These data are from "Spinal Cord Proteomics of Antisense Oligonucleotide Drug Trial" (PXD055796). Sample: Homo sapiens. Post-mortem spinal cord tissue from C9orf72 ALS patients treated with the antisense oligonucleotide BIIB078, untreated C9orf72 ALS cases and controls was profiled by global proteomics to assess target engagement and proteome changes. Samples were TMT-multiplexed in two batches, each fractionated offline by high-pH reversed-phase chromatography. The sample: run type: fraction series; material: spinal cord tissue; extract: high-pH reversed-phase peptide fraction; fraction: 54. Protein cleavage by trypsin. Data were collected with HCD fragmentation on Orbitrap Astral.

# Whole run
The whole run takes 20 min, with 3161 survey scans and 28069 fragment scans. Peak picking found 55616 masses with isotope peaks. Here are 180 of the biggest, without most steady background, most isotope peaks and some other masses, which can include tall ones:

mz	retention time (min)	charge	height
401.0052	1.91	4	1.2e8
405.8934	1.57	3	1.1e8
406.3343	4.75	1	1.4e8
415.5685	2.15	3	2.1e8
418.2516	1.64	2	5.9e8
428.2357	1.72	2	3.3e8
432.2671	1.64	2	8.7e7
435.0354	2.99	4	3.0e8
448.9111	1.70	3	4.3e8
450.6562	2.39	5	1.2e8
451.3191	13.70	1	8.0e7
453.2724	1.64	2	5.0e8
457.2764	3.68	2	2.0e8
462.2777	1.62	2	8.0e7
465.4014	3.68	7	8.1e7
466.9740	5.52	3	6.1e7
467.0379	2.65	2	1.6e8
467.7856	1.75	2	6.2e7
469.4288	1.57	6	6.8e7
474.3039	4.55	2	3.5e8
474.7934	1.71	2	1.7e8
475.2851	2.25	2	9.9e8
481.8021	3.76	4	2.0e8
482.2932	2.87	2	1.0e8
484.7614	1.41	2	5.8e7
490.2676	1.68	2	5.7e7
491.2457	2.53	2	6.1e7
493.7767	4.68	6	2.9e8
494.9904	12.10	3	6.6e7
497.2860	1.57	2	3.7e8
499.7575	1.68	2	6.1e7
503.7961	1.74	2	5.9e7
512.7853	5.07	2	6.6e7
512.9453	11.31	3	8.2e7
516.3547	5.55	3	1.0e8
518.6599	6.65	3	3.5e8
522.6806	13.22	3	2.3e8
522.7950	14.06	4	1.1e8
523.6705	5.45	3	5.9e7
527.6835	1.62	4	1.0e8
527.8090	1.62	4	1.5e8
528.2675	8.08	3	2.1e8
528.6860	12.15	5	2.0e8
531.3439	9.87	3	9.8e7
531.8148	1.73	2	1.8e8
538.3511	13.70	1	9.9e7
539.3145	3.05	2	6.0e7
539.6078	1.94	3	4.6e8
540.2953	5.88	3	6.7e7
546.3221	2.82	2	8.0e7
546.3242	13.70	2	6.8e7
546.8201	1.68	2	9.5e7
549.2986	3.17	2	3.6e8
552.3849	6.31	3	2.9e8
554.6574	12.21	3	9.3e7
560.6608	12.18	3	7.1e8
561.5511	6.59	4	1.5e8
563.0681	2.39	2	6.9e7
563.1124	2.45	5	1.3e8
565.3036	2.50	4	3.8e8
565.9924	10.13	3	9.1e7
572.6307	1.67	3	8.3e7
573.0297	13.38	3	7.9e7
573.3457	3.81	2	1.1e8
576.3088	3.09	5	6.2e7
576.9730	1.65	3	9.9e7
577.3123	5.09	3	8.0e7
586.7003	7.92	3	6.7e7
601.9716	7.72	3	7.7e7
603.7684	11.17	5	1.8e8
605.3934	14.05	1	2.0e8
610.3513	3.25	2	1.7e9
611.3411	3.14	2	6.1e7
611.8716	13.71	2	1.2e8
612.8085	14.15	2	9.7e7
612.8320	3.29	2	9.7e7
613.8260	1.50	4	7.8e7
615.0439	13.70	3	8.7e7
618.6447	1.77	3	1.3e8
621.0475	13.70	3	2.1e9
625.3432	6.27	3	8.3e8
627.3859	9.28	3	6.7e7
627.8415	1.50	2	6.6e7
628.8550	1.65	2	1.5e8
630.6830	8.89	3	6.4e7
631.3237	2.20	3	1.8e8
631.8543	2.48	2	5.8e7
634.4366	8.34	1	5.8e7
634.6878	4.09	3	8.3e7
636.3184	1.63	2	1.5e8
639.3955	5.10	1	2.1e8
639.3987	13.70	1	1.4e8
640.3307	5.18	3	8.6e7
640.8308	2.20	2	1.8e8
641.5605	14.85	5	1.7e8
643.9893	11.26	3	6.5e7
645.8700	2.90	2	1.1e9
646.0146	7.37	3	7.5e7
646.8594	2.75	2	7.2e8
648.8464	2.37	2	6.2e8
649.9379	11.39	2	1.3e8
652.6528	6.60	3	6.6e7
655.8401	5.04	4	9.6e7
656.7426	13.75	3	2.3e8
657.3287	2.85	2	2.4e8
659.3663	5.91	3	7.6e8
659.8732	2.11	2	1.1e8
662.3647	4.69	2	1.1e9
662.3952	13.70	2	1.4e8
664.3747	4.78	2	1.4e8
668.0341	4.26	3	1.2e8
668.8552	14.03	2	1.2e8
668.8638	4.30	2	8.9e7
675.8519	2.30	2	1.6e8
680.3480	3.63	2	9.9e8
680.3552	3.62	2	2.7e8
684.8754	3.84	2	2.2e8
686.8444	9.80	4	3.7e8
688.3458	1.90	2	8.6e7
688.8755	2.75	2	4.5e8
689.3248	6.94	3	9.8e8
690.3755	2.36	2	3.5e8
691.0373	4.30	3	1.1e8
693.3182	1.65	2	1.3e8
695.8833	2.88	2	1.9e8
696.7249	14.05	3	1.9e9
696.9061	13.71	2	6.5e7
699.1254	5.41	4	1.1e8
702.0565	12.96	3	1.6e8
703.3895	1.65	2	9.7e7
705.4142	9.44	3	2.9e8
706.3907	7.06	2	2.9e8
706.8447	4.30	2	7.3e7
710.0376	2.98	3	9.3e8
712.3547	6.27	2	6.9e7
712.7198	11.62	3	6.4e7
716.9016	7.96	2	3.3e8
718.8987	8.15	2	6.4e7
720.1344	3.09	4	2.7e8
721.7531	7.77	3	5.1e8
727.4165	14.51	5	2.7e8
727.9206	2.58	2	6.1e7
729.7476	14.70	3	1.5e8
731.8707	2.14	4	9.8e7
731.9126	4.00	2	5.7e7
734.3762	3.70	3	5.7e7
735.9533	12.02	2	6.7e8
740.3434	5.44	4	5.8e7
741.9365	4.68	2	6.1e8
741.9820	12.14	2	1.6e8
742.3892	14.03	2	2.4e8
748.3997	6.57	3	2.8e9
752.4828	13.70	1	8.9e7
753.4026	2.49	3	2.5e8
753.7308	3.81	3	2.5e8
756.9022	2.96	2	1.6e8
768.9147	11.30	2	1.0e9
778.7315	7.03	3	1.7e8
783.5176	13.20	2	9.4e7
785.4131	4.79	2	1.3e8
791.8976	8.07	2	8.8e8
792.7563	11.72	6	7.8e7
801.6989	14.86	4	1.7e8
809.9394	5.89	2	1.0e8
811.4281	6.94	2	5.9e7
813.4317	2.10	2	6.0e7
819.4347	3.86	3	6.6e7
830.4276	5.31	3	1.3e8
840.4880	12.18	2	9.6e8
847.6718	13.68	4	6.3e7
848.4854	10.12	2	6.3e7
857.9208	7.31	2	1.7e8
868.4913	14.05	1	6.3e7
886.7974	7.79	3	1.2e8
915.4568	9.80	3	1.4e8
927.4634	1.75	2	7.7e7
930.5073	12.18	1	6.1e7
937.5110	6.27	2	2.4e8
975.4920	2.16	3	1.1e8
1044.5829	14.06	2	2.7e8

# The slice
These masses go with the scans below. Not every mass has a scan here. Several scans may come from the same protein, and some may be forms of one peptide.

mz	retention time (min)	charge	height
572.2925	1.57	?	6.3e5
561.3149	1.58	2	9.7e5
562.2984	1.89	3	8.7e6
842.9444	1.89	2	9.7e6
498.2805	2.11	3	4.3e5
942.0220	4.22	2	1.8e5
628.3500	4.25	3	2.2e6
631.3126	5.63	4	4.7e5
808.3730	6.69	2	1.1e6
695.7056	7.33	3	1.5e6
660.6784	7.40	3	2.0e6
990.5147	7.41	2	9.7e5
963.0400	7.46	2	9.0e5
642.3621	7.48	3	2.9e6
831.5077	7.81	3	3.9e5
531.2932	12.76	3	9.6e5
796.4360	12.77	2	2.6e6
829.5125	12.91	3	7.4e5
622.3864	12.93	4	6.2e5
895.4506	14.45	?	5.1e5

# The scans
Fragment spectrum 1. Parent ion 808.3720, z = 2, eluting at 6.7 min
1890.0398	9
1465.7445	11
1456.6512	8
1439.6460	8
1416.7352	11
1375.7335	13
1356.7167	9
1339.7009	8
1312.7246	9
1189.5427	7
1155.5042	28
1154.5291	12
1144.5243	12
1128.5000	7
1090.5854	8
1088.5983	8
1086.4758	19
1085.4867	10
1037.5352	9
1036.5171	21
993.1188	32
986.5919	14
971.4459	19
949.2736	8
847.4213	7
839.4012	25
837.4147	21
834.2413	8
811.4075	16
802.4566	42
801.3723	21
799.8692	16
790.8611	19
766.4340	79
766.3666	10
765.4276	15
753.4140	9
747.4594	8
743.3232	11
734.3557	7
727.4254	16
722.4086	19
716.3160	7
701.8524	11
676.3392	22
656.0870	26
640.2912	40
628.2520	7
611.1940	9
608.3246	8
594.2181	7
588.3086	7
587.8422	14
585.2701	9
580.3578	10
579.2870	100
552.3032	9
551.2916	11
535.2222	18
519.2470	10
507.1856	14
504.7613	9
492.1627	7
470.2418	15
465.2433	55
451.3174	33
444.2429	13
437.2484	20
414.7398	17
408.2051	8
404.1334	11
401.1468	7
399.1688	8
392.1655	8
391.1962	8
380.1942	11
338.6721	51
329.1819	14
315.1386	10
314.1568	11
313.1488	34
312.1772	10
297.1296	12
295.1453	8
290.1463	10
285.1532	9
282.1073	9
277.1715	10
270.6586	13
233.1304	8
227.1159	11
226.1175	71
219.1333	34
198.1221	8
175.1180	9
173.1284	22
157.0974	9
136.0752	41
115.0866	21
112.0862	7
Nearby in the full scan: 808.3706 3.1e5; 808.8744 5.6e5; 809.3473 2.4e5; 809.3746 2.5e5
Marked peaks: 219.1333: y2; 444.2429: y4; 465.2433: b1; 579.2870: b2; 676.3392: b3; 839.4012: b4; 329.1819: y3-H2O; 437.2484: a1; 551.2916: a2; 811.4075: a4; 313.1488: internal SPQ; 392.1655: internal PYM; 507.1856: internal PYMD; 594.2181: internal PYMDS; 136.0752: immonium Y
ID: [TMTpro]-C[Carbamidomethyl]NPYMDSPQSI, 99%
From: Protein-L-isoaspartate(D-aspartate) O-methyltransferase (PCMT1, P22061)

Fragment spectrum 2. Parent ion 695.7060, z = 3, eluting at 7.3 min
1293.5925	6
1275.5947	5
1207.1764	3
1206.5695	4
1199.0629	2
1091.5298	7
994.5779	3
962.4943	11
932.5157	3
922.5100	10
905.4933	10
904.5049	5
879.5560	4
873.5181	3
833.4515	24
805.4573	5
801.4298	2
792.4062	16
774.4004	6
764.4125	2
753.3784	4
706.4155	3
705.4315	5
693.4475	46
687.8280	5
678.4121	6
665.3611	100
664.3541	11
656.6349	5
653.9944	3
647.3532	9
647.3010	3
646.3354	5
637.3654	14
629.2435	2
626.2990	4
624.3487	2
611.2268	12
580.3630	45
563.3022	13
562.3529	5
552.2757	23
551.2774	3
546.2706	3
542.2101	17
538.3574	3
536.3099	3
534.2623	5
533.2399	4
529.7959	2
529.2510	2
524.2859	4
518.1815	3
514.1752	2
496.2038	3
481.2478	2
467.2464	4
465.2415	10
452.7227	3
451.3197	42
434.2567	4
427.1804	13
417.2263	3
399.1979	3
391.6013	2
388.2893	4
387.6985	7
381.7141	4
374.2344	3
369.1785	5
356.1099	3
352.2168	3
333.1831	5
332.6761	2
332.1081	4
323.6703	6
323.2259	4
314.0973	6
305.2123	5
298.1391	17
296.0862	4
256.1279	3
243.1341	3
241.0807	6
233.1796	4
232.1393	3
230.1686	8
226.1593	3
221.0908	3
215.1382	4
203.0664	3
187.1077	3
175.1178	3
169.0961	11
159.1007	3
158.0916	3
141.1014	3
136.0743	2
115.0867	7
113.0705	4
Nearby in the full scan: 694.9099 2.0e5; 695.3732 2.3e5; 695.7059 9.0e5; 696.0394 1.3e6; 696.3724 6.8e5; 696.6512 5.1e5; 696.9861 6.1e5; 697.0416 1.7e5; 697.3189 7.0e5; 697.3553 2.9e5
Marked peaks: 451.3197: y1; 226.1593: y1²⁺; 580.3630: y2; 693.4475: y3; 879.5560: y5; 994.5779: y6; 465.2415: b1; 552.2757: b2; 665.3611: b3; 833.4515: b5; 962.4943: b6; 1091.5298: b7; 1206.5695: b8; 1293.5925: b9; 562.3529: y2-H2O; 534.2623: b2-H2O; 647.3532: b3-H2O; 1275.5947: b9-H2O; 524.2859: a2; 637.3654: a3; 805.4573: a5; 141.1014: internal PA-CO; 169.0961: internal PA; 187.1077: internal SV; 203.0664: internal DS; 215.1382: internal LE-CO; 243.1341: internal LE; 298.1391: internal PAE; 314.0973: internal EDS-H2O; 332.1081: internal EDS; 427.1804: internal PAEE; 542.2101: internal PAEED; 629.2435: internal PAEEDS; 305.2123: whole tag
ID: [TMTpro]-C[Carbamidomethyl]SLPAEEDSVLEK[TMTpro], 99%
From: Microtubule-associated protein 4 (MAP4, P27816)

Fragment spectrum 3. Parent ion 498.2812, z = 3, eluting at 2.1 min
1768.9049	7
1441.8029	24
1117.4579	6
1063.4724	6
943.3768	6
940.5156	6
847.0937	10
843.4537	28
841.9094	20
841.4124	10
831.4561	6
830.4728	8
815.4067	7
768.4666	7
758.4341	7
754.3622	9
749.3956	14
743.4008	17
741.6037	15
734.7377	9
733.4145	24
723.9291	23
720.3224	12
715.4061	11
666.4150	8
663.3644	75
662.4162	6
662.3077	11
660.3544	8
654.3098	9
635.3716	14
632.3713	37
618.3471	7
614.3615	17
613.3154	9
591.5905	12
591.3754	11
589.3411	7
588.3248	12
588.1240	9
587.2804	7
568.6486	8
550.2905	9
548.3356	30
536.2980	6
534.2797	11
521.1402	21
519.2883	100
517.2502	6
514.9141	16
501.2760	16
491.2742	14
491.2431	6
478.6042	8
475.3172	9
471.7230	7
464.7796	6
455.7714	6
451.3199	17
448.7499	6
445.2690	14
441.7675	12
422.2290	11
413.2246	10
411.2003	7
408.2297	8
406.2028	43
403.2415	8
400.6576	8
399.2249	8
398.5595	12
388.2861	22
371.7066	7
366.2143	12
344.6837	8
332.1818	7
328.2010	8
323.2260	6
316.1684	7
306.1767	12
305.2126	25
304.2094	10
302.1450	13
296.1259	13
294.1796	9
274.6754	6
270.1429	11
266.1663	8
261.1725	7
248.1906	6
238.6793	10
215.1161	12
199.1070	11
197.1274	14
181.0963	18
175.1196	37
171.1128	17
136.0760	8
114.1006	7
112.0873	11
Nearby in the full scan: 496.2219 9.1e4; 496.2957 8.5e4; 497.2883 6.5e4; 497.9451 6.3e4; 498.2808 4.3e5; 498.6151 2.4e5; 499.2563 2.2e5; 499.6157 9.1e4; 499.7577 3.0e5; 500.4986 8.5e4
Marked peaks: 175.1196: y1; 406.2028: y4; 519.2883: y5; 632.3713: y6; 733.4145: y7; 830.4728: y8; 548.3356: b2; 274.6754: b2²⁺; 663.3644: b3; 332.1818: b3²⁺; 215.1161: y2-NH3; 302.1450: y3-NH3; 501.2760: y5-H2O; 614.3615: y6-H2O; 715.4061: y7-H2O; 743.4008: b4-NH3; 371.7066: b4-H2O²⁺; 843.4537: b5-H2O; 422.2290: b5-H2O²⁺; 635.3716: a3; 112.0873: immonium R-NH3; 305.2126: whole tag
ID: K[TMTpro]DDPTLLSSGR, 90%
From: Protein-L-isoaspartate(D-aspartate) O-methyltransferase (PCMT1, P22061)

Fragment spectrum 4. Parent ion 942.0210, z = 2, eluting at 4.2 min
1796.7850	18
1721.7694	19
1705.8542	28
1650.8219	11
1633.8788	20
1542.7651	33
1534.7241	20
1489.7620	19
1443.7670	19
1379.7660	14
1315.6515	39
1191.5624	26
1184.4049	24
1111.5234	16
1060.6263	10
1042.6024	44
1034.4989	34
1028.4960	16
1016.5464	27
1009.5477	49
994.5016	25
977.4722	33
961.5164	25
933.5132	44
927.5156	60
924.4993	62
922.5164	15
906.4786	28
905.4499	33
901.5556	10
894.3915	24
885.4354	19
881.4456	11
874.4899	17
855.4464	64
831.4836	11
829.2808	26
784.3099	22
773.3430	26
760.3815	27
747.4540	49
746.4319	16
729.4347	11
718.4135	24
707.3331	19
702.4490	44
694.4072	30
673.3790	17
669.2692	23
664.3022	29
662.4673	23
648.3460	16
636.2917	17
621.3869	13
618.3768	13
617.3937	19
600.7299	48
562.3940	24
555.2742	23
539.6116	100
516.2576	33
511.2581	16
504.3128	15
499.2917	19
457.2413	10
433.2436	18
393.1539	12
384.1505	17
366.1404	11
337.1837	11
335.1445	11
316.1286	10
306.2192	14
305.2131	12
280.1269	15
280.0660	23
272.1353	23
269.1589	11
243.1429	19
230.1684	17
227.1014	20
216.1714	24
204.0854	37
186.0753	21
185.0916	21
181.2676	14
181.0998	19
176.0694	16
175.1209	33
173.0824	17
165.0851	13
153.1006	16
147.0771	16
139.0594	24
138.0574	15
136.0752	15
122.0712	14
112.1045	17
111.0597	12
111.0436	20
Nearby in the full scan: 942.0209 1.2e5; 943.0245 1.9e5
Marked peaks: 694.4072: y3; 922.5164: y5; 1009.5477: y6; 504.3128: b2; 617.3937: b3; 746.4319: b4; 874.4899: b5; 961.5164: b6; 1489.7620: y10-H2O; 1042.6024: b7-H2O; 933.5132: prec-NH3²⁺; 305.2131: whole tag
ID: [TMTpro]-AQLEQSVEENK[TMTpro], 90%
From: Neurabin-2 (PPP1R9B, Q96SB3)

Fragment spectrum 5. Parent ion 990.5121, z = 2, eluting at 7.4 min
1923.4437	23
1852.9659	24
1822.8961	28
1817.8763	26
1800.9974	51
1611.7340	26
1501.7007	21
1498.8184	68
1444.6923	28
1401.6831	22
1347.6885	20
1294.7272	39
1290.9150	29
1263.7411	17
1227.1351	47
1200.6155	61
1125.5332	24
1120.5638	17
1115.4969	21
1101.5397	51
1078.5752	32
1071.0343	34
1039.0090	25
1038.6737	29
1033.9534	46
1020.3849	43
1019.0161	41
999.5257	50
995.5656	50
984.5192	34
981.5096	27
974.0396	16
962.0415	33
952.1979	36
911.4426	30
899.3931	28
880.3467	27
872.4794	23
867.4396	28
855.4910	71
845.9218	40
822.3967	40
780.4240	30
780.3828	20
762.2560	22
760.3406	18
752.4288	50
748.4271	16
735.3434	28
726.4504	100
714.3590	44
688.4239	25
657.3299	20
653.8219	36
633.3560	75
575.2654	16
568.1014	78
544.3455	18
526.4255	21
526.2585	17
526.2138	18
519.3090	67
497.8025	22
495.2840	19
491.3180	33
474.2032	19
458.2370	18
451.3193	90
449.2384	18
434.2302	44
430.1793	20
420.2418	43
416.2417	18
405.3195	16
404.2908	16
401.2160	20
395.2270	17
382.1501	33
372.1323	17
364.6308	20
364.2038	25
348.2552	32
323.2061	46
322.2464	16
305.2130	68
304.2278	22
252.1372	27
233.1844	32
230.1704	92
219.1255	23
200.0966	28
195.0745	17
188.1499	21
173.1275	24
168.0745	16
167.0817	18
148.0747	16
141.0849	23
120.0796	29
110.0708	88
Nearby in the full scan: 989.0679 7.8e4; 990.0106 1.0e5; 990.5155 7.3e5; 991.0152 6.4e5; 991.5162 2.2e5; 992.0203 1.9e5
Marked peaks: 451.3193: y1; 726.4504: y3; 855.4910: y4; 984.5192: y5; 1200.6155: y7; 1347.6885: y8; 420.2418: b1; 519.3090: b2; 633.3560: b3; 780.4240: b4; 867.4396: b5; 1125.5332: b7; 1444.6923: y9-NH3; 491.3180: a2; 752.4288: a4; 981.5096: prec-H2O²⁺; 120.0796: immonium F; 305.2130: whole tag
ID: [TMTpro]-DVNFSEEEFQK[TMTpro], 99%
From: RILP-like protein 1 (RILPL1, Q5EBL4)

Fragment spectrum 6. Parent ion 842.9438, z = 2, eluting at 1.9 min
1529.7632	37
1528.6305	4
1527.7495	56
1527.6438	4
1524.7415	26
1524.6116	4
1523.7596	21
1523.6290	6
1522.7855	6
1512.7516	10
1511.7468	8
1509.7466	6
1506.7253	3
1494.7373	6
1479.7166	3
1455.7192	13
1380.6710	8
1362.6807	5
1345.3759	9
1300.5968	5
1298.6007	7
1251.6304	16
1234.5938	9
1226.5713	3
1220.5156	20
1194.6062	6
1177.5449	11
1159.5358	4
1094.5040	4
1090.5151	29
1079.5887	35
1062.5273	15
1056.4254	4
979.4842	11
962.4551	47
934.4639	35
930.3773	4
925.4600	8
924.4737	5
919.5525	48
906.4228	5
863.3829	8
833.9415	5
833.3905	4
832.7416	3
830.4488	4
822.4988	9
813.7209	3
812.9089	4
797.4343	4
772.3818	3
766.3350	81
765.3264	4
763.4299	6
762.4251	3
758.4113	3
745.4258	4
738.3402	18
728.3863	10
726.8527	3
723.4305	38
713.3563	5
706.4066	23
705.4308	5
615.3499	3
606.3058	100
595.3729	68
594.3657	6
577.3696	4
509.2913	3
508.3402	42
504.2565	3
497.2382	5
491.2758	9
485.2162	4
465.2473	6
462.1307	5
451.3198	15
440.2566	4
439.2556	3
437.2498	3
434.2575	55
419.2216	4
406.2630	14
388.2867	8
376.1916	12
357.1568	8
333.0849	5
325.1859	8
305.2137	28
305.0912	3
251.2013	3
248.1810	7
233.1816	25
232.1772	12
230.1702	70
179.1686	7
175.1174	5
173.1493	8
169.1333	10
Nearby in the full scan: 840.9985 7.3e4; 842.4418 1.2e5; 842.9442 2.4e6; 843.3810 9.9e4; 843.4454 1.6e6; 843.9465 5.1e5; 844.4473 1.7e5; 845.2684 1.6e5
Marked peaks: 451.3198: y1; 508.3402: y2; 595.3729: y3; 723.4305: y4; 822.4988: y5; 919.5525: y6; 1079.5887: y7; 1194.6062: y8; 1251.6304: y9; 434.2575: b1; 491.2758: b2; 606.3058: b3; 766.3350: b4; 863.3829: b5; 962.4551: b6; 1090.5151: b7; 1177.5449: b8; 706.4066: y4-NH3; 1159.5358: b8-H2O; 406.2630: a1; 738.3402: a4; 934.4639: a6; 833.9415: prec-H2O²⁺; 325.1859: internal PVQ; 333.0849: internal GDC[Carbamidomethyl]; 357.1568: internal C[Carbamidomethyl]PV; 485.2162: internal C[Carbamidomethyl]PVQ; 305.2137: whole tag
ID: [TMTpro]-EGDC[Carbamidomethyl]PVQSGK[TMTpro], 99%
From: Kininogen-1 (KNG1, P01042)

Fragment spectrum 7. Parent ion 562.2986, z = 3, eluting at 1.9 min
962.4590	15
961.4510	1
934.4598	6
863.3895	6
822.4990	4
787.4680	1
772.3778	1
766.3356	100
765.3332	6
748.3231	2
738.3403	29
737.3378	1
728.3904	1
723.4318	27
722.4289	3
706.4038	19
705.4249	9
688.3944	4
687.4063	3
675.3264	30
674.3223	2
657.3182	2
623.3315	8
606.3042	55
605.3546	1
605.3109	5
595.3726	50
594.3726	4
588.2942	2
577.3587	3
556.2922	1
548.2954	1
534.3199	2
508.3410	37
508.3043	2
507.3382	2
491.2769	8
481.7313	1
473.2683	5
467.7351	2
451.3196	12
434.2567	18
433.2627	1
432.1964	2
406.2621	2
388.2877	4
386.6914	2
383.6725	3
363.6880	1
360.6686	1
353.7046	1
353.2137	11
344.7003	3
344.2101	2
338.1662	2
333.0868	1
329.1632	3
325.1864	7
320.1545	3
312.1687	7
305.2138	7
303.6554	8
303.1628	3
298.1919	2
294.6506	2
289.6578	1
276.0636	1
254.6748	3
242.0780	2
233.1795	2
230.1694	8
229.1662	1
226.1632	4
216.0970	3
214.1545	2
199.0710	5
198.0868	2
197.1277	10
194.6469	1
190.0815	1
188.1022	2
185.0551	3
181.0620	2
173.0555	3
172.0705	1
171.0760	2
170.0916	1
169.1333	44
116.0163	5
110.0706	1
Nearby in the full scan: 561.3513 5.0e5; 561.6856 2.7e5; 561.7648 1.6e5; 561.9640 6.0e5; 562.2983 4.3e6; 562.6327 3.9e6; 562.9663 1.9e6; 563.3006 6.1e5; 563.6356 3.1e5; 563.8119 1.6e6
The same neutral mass as scan 6, at another charge and at about the same time. Shared peaks include scan 6's b4, b5, b6, y1, y2, y3, y4 and y5.
Marked peaks: 451.3196: y1; 226.1632: y1²⁺; 508.3410: y2; 254.6748: y2²⁺; 595.3726: y3; 298.1919: y3²⁺; 723.4318: y4; 822.4990: y5; 434.2567: b1; 491.2769: b2; 606.3042: b3; 766.3356: b4; 863.3895: b5; 962.4590: b6; 577.3587: y3-H2O; 705.4249: y4-H2O; 706.4038: y4-NH3; 353.2137: y4-H2O²⁺; 353.7046: y4-NH3²⁺; 473.2683: b2-H2O; 588.2942: b3-H2O; 748.3231: b4-H2O; 406.2621: a1; 738.3403: a4; 934.4598: a6; 556.2922: prec-H2O³⁺; 169.1333: internal PV-CO; 173.0555: internal GD; 188.1022: internal QS-CO; 197.1277: internal PV; 198.0868: internal QS-H2O; 216.0970: internal QS; 276.0636: internal DC[Carbamidomethyl]; 325.1864: internal PVQ; 333.0868: internal GDC[Carbamidomethyl]; 305.2138: whole tag
ID: [TMTpro]-EGDC[Carbamidomethyl]PVQSGK[TMTpro], 99%
From: Kininogen-1 (KNG1, P01042)

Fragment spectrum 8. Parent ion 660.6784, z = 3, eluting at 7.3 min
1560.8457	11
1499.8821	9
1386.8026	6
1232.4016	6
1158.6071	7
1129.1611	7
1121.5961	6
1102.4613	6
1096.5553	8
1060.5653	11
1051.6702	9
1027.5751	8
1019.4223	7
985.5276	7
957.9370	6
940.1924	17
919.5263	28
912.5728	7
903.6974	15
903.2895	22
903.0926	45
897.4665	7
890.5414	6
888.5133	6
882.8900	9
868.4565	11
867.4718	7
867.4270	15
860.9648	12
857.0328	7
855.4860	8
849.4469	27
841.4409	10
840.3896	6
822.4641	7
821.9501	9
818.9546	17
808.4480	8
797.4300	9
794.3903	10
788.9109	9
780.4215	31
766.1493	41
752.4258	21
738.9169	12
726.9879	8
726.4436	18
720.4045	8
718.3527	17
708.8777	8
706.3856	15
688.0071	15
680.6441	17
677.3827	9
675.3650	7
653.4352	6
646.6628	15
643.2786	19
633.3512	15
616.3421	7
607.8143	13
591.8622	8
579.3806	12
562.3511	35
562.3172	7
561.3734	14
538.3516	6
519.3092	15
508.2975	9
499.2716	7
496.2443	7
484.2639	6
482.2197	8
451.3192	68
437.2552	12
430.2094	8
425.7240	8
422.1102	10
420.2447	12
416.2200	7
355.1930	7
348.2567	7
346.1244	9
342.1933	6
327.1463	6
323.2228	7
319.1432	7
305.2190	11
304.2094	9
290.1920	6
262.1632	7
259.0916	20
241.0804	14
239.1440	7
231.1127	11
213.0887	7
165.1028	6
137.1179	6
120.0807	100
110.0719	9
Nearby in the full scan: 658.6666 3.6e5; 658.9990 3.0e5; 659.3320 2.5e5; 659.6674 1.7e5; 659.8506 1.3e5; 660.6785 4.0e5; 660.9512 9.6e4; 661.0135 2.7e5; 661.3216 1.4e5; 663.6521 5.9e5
The same neutral mass as scan 5, at another charge and at about the same time. Recurring here: scan 5's b1, b2, b3, b4, y1, y3 and y4.
Marked peaks: 451.3192: y1; 579.3806: y2; 290.1920: y2²⁺; 726.4436: y3; 855.4860: y4; 420.2447: b1; 519.3092: b2; 633.3512: b3; 780.4215: b4; 562.3511: y2-NH3; 1096.5553: y6-NH3; 849.4469: b5-H2O; 752.4258: a4; 346.1244: internal SEE; 120.0807: immonium F
ID: [TMTpro]-DVNFSEEEFQK[TMTpro], 99%
From: RILP-like protein 1 (RILPL1, Q5EBL4)

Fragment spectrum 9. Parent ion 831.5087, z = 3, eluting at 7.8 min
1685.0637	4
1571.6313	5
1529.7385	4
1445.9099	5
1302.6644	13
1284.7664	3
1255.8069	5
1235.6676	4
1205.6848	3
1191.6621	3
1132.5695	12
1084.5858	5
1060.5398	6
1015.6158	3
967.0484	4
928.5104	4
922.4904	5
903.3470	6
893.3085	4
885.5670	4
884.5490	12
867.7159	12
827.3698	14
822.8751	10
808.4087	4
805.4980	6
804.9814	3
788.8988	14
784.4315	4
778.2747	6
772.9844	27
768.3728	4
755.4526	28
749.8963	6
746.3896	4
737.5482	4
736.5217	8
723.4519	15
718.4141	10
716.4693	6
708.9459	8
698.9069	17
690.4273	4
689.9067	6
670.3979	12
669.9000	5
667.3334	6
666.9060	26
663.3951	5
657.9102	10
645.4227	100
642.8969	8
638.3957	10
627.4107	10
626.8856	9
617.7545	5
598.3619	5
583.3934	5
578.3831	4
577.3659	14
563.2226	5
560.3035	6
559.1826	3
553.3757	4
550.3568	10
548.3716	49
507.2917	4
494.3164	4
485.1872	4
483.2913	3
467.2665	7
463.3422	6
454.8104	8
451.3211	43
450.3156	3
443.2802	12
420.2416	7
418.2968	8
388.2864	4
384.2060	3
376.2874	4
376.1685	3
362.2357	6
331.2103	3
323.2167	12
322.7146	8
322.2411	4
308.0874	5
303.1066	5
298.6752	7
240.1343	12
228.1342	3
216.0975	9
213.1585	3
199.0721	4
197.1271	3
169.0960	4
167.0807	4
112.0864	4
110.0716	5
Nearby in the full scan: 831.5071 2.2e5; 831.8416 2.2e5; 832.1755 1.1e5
Marked peaks: 451.3211: y1; 548.3716: y2; 645.4227: y3; 323.2167: y3²⁺; 716.4693: y4; 884.5490: y6; 577.3659: y9²⁺; 626.8856: b6²⁺; 670.3979: b7²⁺; 698.9069: b8²⁺; 755.4526: b9²⁺; 804.9814: b10²⁺; 627.4107: y3-H2O; 689.9067: b8-H2O²⁺; 216.0975: internal ASG; 240.1343: internal PAA
ID: [TMTpro]-K[TMTpro]PM[Oxidation]SLASGLVPAAPPK[TMTpro], 99%
From: Microtubule-associated protein 4 (MAP4, P27816)

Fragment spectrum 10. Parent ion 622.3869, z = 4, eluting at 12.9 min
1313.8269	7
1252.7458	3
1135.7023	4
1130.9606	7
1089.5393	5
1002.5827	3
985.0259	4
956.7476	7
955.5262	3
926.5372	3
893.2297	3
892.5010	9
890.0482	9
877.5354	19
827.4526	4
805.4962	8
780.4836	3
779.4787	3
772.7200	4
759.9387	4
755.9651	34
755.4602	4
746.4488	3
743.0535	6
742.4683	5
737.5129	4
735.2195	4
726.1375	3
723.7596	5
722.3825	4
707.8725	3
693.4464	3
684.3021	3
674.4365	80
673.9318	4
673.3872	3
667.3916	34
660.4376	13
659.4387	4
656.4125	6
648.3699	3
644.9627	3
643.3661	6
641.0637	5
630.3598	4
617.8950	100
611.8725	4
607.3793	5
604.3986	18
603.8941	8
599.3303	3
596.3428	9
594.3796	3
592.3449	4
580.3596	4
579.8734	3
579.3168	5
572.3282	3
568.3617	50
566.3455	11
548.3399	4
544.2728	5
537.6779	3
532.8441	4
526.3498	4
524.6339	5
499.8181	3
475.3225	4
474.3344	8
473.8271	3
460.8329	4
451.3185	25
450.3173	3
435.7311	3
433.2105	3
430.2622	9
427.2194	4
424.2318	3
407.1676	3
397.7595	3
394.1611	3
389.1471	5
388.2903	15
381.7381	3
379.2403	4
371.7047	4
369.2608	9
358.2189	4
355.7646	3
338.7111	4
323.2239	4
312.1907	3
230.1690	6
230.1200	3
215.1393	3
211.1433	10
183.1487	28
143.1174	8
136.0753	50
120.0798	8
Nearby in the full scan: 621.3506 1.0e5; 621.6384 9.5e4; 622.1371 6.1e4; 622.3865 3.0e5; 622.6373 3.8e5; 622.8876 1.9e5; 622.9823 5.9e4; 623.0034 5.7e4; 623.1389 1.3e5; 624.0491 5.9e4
Marked peaks: 451.3185: y1; 566.3455: y2; 667.3916: y3; 780.4836: y4; 877.5354: y5; 1252.7458: y8; 737.5129: b1; 369.2608: b1²⁺; 474.3344: b3²⁺; 1135.7023: b5; 568.3617: b5²⁺; 617.8950: b6²⁺; 674.4365: b7²⁺; 755.9651: b8²⁺; 805.4962: b9²⁺; 548.3399: y2-H2O; 381.7381: y4-H2O²⁺; 430.2622: y5-H2O²⁺; 183.1487: internal PL-CO; 211.1433: internal PL; 215.1393: internal LT; 312.1907: internal PLT; 427.2194: internal PLTD; 136.0753: immonium Y
ID: [TMTpro]-K[TMTpro]PLMGVIYVPLTDK[TMTpro], 99%
From: Protein-L-isoaspartate(D-aspartate) O-methyltransferase (PCMT1, P22061)

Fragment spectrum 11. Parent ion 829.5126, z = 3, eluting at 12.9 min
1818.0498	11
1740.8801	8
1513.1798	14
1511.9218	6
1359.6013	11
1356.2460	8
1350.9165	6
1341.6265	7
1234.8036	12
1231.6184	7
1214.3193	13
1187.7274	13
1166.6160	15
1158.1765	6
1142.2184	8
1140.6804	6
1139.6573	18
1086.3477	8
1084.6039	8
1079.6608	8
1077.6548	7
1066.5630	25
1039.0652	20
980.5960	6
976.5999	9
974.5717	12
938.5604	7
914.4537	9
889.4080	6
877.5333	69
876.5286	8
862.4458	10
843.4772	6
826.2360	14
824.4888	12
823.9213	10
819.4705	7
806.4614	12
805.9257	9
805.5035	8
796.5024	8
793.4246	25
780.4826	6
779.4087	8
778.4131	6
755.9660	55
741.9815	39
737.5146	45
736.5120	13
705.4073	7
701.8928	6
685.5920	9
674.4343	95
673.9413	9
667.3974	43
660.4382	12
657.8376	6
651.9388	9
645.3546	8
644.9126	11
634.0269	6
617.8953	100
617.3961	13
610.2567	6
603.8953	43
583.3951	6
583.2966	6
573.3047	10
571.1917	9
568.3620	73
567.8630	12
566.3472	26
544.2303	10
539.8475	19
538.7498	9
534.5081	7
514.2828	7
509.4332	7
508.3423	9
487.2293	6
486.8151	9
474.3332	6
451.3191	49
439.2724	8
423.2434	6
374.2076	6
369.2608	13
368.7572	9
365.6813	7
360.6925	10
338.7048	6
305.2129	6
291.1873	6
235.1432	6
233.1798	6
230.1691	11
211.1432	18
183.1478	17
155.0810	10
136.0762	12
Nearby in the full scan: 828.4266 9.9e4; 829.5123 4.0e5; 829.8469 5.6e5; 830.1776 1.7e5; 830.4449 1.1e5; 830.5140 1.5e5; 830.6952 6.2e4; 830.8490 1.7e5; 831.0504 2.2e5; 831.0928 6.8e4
The same neutral mass as scan 10, at another charge and at about the same time. The peaks in common include that scan's b7²⁺, b8²⁺, b9²⁺, y1, y2, y3, y4 and y5.
Marked peaks: 451.3191: y1; 566.3472: y2; 667.3974: y3; 780.4826: y4; 877.5333: y5; 439.2724: y5²⁺; 976.5999: y6; 1139.6573: y7; 737.5146: b1; 369.2608: b1²⁺; 474.3332: b3²⁺; 539.8475: b4²⁺; 568.3620: b5²⁺; 1234.8036: b6; 617.8953: b6²⁺; 674.4343: b7²⁺; 755.9660: b8²⁺; 805.5035: b9²⁺; 796.5024: b9-H2O²⁺; 183.1478: internal PL-CO; 211.1432: internal PL; 136.0762: immonium Y; 305.2129: whole tag
ID: [TMTpro]-K[TMTpro]PLMGVIYVPLTDK[TMTpro], 99%
From: Protein-L-isoaspartate(D-aspartate) O-methyltransferase (PCMT1, P22061)

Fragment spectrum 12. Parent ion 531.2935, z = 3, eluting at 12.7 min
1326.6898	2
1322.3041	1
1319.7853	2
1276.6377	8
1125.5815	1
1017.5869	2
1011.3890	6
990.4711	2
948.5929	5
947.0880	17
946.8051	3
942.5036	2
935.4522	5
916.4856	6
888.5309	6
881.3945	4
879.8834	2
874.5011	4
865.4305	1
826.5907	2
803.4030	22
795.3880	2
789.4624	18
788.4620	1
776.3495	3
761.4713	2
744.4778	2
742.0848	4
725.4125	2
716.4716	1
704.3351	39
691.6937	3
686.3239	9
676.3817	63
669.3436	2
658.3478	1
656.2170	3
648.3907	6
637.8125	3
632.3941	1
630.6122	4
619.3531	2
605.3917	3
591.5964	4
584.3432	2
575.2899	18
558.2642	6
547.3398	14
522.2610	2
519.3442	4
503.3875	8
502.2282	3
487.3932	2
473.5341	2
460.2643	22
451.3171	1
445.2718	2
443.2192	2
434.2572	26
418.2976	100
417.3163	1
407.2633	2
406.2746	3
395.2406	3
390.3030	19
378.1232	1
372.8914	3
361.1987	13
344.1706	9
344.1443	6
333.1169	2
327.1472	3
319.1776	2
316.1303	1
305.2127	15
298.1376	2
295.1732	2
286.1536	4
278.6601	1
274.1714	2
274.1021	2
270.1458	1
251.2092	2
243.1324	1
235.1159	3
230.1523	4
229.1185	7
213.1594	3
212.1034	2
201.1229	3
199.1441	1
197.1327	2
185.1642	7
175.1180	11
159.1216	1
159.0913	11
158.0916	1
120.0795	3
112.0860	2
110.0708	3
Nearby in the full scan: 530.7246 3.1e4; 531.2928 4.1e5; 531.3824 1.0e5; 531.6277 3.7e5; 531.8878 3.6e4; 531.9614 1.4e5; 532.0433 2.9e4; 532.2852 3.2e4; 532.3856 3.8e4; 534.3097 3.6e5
Marked peaks: 175.1180: y1; 361.1987: y2; 460.2643: y3; 575.2899: y4; 704.3351: y5; 803.4030: y6; 916.4856: y7; 434.2572: b1; 547.3398: b2; 676.3817: b3; 789.4624: b4; 888.5309: b5; 1017.5869: b6; 158.0916: y1-NH3; 344.1706: y2-NH3; 558.2642: y4-NH3; 686.3239: y5-H2O; 519.3442: a2; 648.3907: a3; 761.4713: a4; 185.1642: internal LV-CO; 201.1229: internal VE-CO; 213.1594: internal LV; 229.1185: internal VE; 243.1324: internal LE; 286.1536: internal VW; 344.1443: internal VED; 112.0860: immonium R-NH3; 159.0913: immonium W; 305.2127: whole tag
ID: [TMTpro]-ELELVEDVWR, 99%
From: RILP-like protein 1 (RILPL1, Q5EBL4)

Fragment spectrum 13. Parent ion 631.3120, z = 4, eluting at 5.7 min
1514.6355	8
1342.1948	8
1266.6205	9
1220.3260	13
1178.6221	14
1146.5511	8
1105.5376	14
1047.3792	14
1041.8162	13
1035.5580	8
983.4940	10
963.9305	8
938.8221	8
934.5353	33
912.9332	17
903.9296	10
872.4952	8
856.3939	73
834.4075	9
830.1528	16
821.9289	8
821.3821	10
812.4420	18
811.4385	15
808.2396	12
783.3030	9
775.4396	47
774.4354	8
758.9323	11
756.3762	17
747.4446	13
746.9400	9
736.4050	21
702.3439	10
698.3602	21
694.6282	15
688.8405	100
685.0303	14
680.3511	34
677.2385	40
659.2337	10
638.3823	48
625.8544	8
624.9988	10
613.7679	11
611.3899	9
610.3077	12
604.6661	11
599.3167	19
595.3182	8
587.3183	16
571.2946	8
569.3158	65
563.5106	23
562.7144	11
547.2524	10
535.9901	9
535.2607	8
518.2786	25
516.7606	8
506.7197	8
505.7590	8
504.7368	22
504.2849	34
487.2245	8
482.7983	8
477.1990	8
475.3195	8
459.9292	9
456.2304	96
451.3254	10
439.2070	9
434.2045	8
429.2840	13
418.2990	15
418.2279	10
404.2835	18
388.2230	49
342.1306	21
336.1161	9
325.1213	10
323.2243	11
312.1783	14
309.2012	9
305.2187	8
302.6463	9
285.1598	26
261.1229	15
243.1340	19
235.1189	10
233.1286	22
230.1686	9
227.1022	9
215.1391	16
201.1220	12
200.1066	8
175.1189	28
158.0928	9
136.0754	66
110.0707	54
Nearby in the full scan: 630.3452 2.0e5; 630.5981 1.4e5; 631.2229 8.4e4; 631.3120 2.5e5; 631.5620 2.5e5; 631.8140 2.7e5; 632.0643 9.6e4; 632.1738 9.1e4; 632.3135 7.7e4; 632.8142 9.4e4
Marked peaks: 175.1189: y1; 312.1783: y2; 200.1066: y3²⁺; 456.2304: y4; 569.3158: y5; 285.1598: y5²⁺; 698.3602: y6; 811.4385: y7; 983.4940: y9; 1146.5511: y10; 404.2835: b1; 475.3195: b2; 638.3823: b3; 775.4396: b4; 388.2230: b4²⁺; 872.4952: b5; 1035.5580: b6; 518.2786: b6²⁺; 688.8405: b9²⁺; 856.3939: b12²⁺; 912.9332: b13²⁺; 158.0928: y1-NH3; 439.2070: y4-NH3; 680.3511: y6-H2O; 903.9296: b13-H2O²⁺; 747.4446: a4; 215.1391: internal IE-CO; 227.1022: internal PE; 233.1286: internal PY-CO; 235.1189: internal HP; 243.1340: internal IE; 261.1229: internal PY; 336.1161: internal DYG; 342.1306: internal PED; 677.2385: internal PEDYGD; 110.0707: immonium H; 136.0754: immonium Y
ID: [TMTpro]-VAYHPYPEDYGDIEIGSHR, 99%
From: Insulin receptor substrate 2 (IRS2, Q9Y4H2)

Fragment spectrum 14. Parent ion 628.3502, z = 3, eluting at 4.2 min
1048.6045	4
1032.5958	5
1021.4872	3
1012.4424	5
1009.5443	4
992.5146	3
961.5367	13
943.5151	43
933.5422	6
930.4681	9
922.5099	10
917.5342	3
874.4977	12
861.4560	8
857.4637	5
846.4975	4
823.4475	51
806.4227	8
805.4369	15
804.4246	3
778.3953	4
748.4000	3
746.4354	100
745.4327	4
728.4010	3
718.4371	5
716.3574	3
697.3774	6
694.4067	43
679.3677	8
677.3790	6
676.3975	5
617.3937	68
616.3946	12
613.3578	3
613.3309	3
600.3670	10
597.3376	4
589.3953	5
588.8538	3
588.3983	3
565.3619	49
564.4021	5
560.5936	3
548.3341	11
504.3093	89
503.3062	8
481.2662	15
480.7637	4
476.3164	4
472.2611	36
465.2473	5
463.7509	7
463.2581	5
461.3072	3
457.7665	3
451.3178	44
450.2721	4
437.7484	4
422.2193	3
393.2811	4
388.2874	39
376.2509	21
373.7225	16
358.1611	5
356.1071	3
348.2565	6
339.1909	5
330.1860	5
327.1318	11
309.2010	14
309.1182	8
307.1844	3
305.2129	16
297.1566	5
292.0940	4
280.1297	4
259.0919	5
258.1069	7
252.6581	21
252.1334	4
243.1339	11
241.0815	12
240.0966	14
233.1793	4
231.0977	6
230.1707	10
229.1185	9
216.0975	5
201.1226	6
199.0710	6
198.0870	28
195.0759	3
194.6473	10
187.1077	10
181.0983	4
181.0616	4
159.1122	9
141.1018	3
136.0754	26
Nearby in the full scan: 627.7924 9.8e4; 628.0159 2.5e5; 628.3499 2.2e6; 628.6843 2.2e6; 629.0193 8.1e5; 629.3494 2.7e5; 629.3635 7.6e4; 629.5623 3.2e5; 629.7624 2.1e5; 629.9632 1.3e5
Same neutral mass as scan 4, at another charge and at about the same time. Recurring here: that scan's b2, b3, b4, b5, b6, y3, y5 and y6.
Marked peaks: 451.3178: y1; 565.3619: y2; 694.4067: y3; 823.4475: y4; 922.5099: y5; 1009.5443: y6; 376.2509: b1; 504.3093: b2; 617.3937: b3; 746.4354: b4; 874.4977: b5; 961.5367: b6; 548.3341: y2-NH3; 676.3975: y3-H2O; 677.3790: y3-NH3; 339.1909: y3-NH3²⁺; 805.4369: y4-H2O; 806.4227: y4-NH3; 992.5146: y6-NH3; 600.3670: b3-NH3; 857.4637: b5-NH3; 943.5151: b6-H2O; 348.2565: a1; 476.3164: a2; 589.3953: a3; 718.4371: a4; 846.4975: a5; 159.1122: internal SV-CO; 187.1077: internal SV; 198.0870: internal QS-H2O; 201.1226: internal VE-CO; 216.0975: internal QS; 229.1185: internal VE; 231.0977: internal EE-CO; 240.0966: internal EQ-H2O; 241.0815: internal EE-H2O; 243.1339: internal LE; 258.1069: internal EQ; 259.0919: internal EE; 358.1611: internal VEE; 305.2129: whole tag
ID: [TMTpro]-AQLEQSVEENK[TMTpro], 99%
From: Neurabin-2 (PPP1R9B, Q96SB3)

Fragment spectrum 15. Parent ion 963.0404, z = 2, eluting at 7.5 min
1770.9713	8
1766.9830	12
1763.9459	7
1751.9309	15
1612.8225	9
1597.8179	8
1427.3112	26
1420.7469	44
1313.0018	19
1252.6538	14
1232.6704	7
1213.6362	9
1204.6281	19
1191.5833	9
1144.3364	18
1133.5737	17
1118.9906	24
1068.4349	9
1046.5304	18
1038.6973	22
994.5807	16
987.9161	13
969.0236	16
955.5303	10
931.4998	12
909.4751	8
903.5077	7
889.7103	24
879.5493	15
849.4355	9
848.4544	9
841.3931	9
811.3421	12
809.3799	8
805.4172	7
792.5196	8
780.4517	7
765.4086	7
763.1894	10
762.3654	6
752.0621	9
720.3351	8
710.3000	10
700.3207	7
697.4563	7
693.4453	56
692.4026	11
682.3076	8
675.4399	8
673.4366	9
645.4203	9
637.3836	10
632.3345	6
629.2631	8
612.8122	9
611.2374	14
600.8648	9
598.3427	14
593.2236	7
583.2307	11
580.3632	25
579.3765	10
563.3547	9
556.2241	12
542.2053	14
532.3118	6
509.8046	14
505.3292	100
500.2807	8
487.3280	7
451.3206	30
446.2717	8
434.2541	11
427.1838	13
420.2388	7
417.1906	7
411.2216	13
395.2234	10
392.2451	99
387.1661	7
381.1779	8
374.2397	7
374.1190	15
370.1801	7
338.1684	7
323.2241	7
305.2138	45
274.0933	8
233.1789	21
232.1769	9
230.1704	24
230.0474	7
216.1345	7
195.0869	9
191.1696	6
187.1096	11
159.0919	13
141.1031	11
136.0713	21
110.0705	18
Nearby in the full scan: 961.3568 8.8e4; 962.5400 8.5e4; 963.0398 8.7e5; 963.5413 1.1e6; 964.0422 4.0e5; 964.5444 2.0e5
Relative to scan 2, this peptide measures about 160.03 Da lighter. Shared peaks include scan 2's y1, y2, y3, y5 and y6. Shifted by that mass: scan 2's b2 to 392.2451 (b1 here), b3 to 505.3292 (b2 here), b7 to 931.4998 (b6 here), b8 to 1046.5304 (b7 here), b9 to 1133.5737 (b8 here).
Marked peaks: 451.3206: y1; 580.3632: y2; 693.4453: y3; 792.5196: y4; 879.5493: y5; 994.5807: y6; 1252.6538: y8; 1420.7469: y10; 392.2451: b1; 505.3292: b2; 931.4998: b6; 1046.5304: b7; 1133.5737: b8; 675.4399: y3-H2O; 487.3280: b2-H2O; 903.5077: a6; 374.1190: internal EED; 411.2216: internal LPAE; 427.1838: internal PAEE; 542.2053: internal PAEED; 305.2138: whole tag
ID: [TMTpro]-SLPAEEDSVLEK[TMTpro], 99%
From: Microtubule-associated protein 4 (MAP4, P27816)

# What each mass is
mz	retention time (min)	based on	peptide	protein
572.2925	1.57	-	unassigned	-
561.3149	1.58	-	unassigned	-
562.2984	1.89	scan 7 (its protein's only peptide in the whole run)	[TMTpro]-EGDC[Carbamidomethyl]PVQSGK[TMTpro]	KNG1 (rests on one peptide)
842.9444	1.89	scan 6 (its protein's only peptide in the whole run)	[TMTpro]-EGDC[Carbamidomethyl]PVQSGK[TMTpro]	KNG1 (rests on one peptide)
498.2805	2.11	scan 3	K[TMTpro]DDPTLLSSGR	PCMT1
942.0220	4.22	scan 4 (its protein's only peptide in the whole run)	[TMTpro]-AQLEQSVEENK[TMTpro]	PPP1R9B (rests on one peptide)
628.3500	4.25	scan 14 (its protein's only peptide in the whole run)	[TMTpro]-AQLEQSVEENK[TMTpro]	PPP1R9B (rests on one peptide)
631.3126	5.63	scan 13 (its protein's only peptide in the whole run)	[TMTpro]-VAYHPYPEDYGDIEIGSHR	IRS2 (rests on one peptide)
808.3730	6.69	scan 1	[TMTpro]-C[Carbamidomethyl]NPYMDSPQSI	PCMT1
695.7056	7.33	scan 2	[TMTpro]-C[Carbamidomethyl]SLPAEEDSVLEK[TMTpro]	MAP4
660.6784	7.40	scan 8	[TMTpro]-DVNFSEEEFQK[TMTpro]	RILPL1
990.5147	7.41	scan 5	[TMTpro]-DVNFSEEEFQK[TMTpro]	RILPL1
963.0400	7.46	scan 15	[TMTpro]-SLPAEEDSVLEK[TMTpro]	MAP4
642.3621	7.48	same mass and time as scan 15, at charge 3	[TMTpro]-SLPAEEDSVLEK[TMTpro]	MAP4
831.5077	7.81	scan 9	[TMTpro]-K[TMTpro]PM[Oxidation]SLASGLVPAAPPK[TMTpro]	MAP4
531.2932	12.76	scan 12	[TMTpro]-ELELVEDVWR	RILPL1
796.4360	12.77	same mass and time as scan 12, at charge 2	[TMTpro]-ELELVEDVWR	RILPL1
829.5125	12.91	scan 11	[TMTpro]-K[TMTpro]PLMGVIYVPLTDK[TMTpro]	PCMT1
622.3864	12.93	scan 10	[TMTpro]-K[TMTpro]PLMGVIYVPLTDK[TMTpro]	PCMT1
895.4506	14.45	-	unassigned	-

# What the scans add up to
- Scans 1, 3, 10 and 11: 3 peptides of Protein-L-isoaspartate(D-aspartate) O-methyltransferase (PCMT1, P22061). These scans cover residues 43-53, 125-135 and 206-219 of its 227 residues.
- Scans 2, 9 and 15: 3 peptides of Microtubule-associated protein 4 (MAP4, P27816). These scans cover residues 635-647 and 739-754 of its 1152 residues.
- Scans 5, 8 and 12: 2 peptides of RILP-like protein 1 (RILPL1, Q5EBL4). These scans cover residues 104-113 and 141-151 of its 403 residues.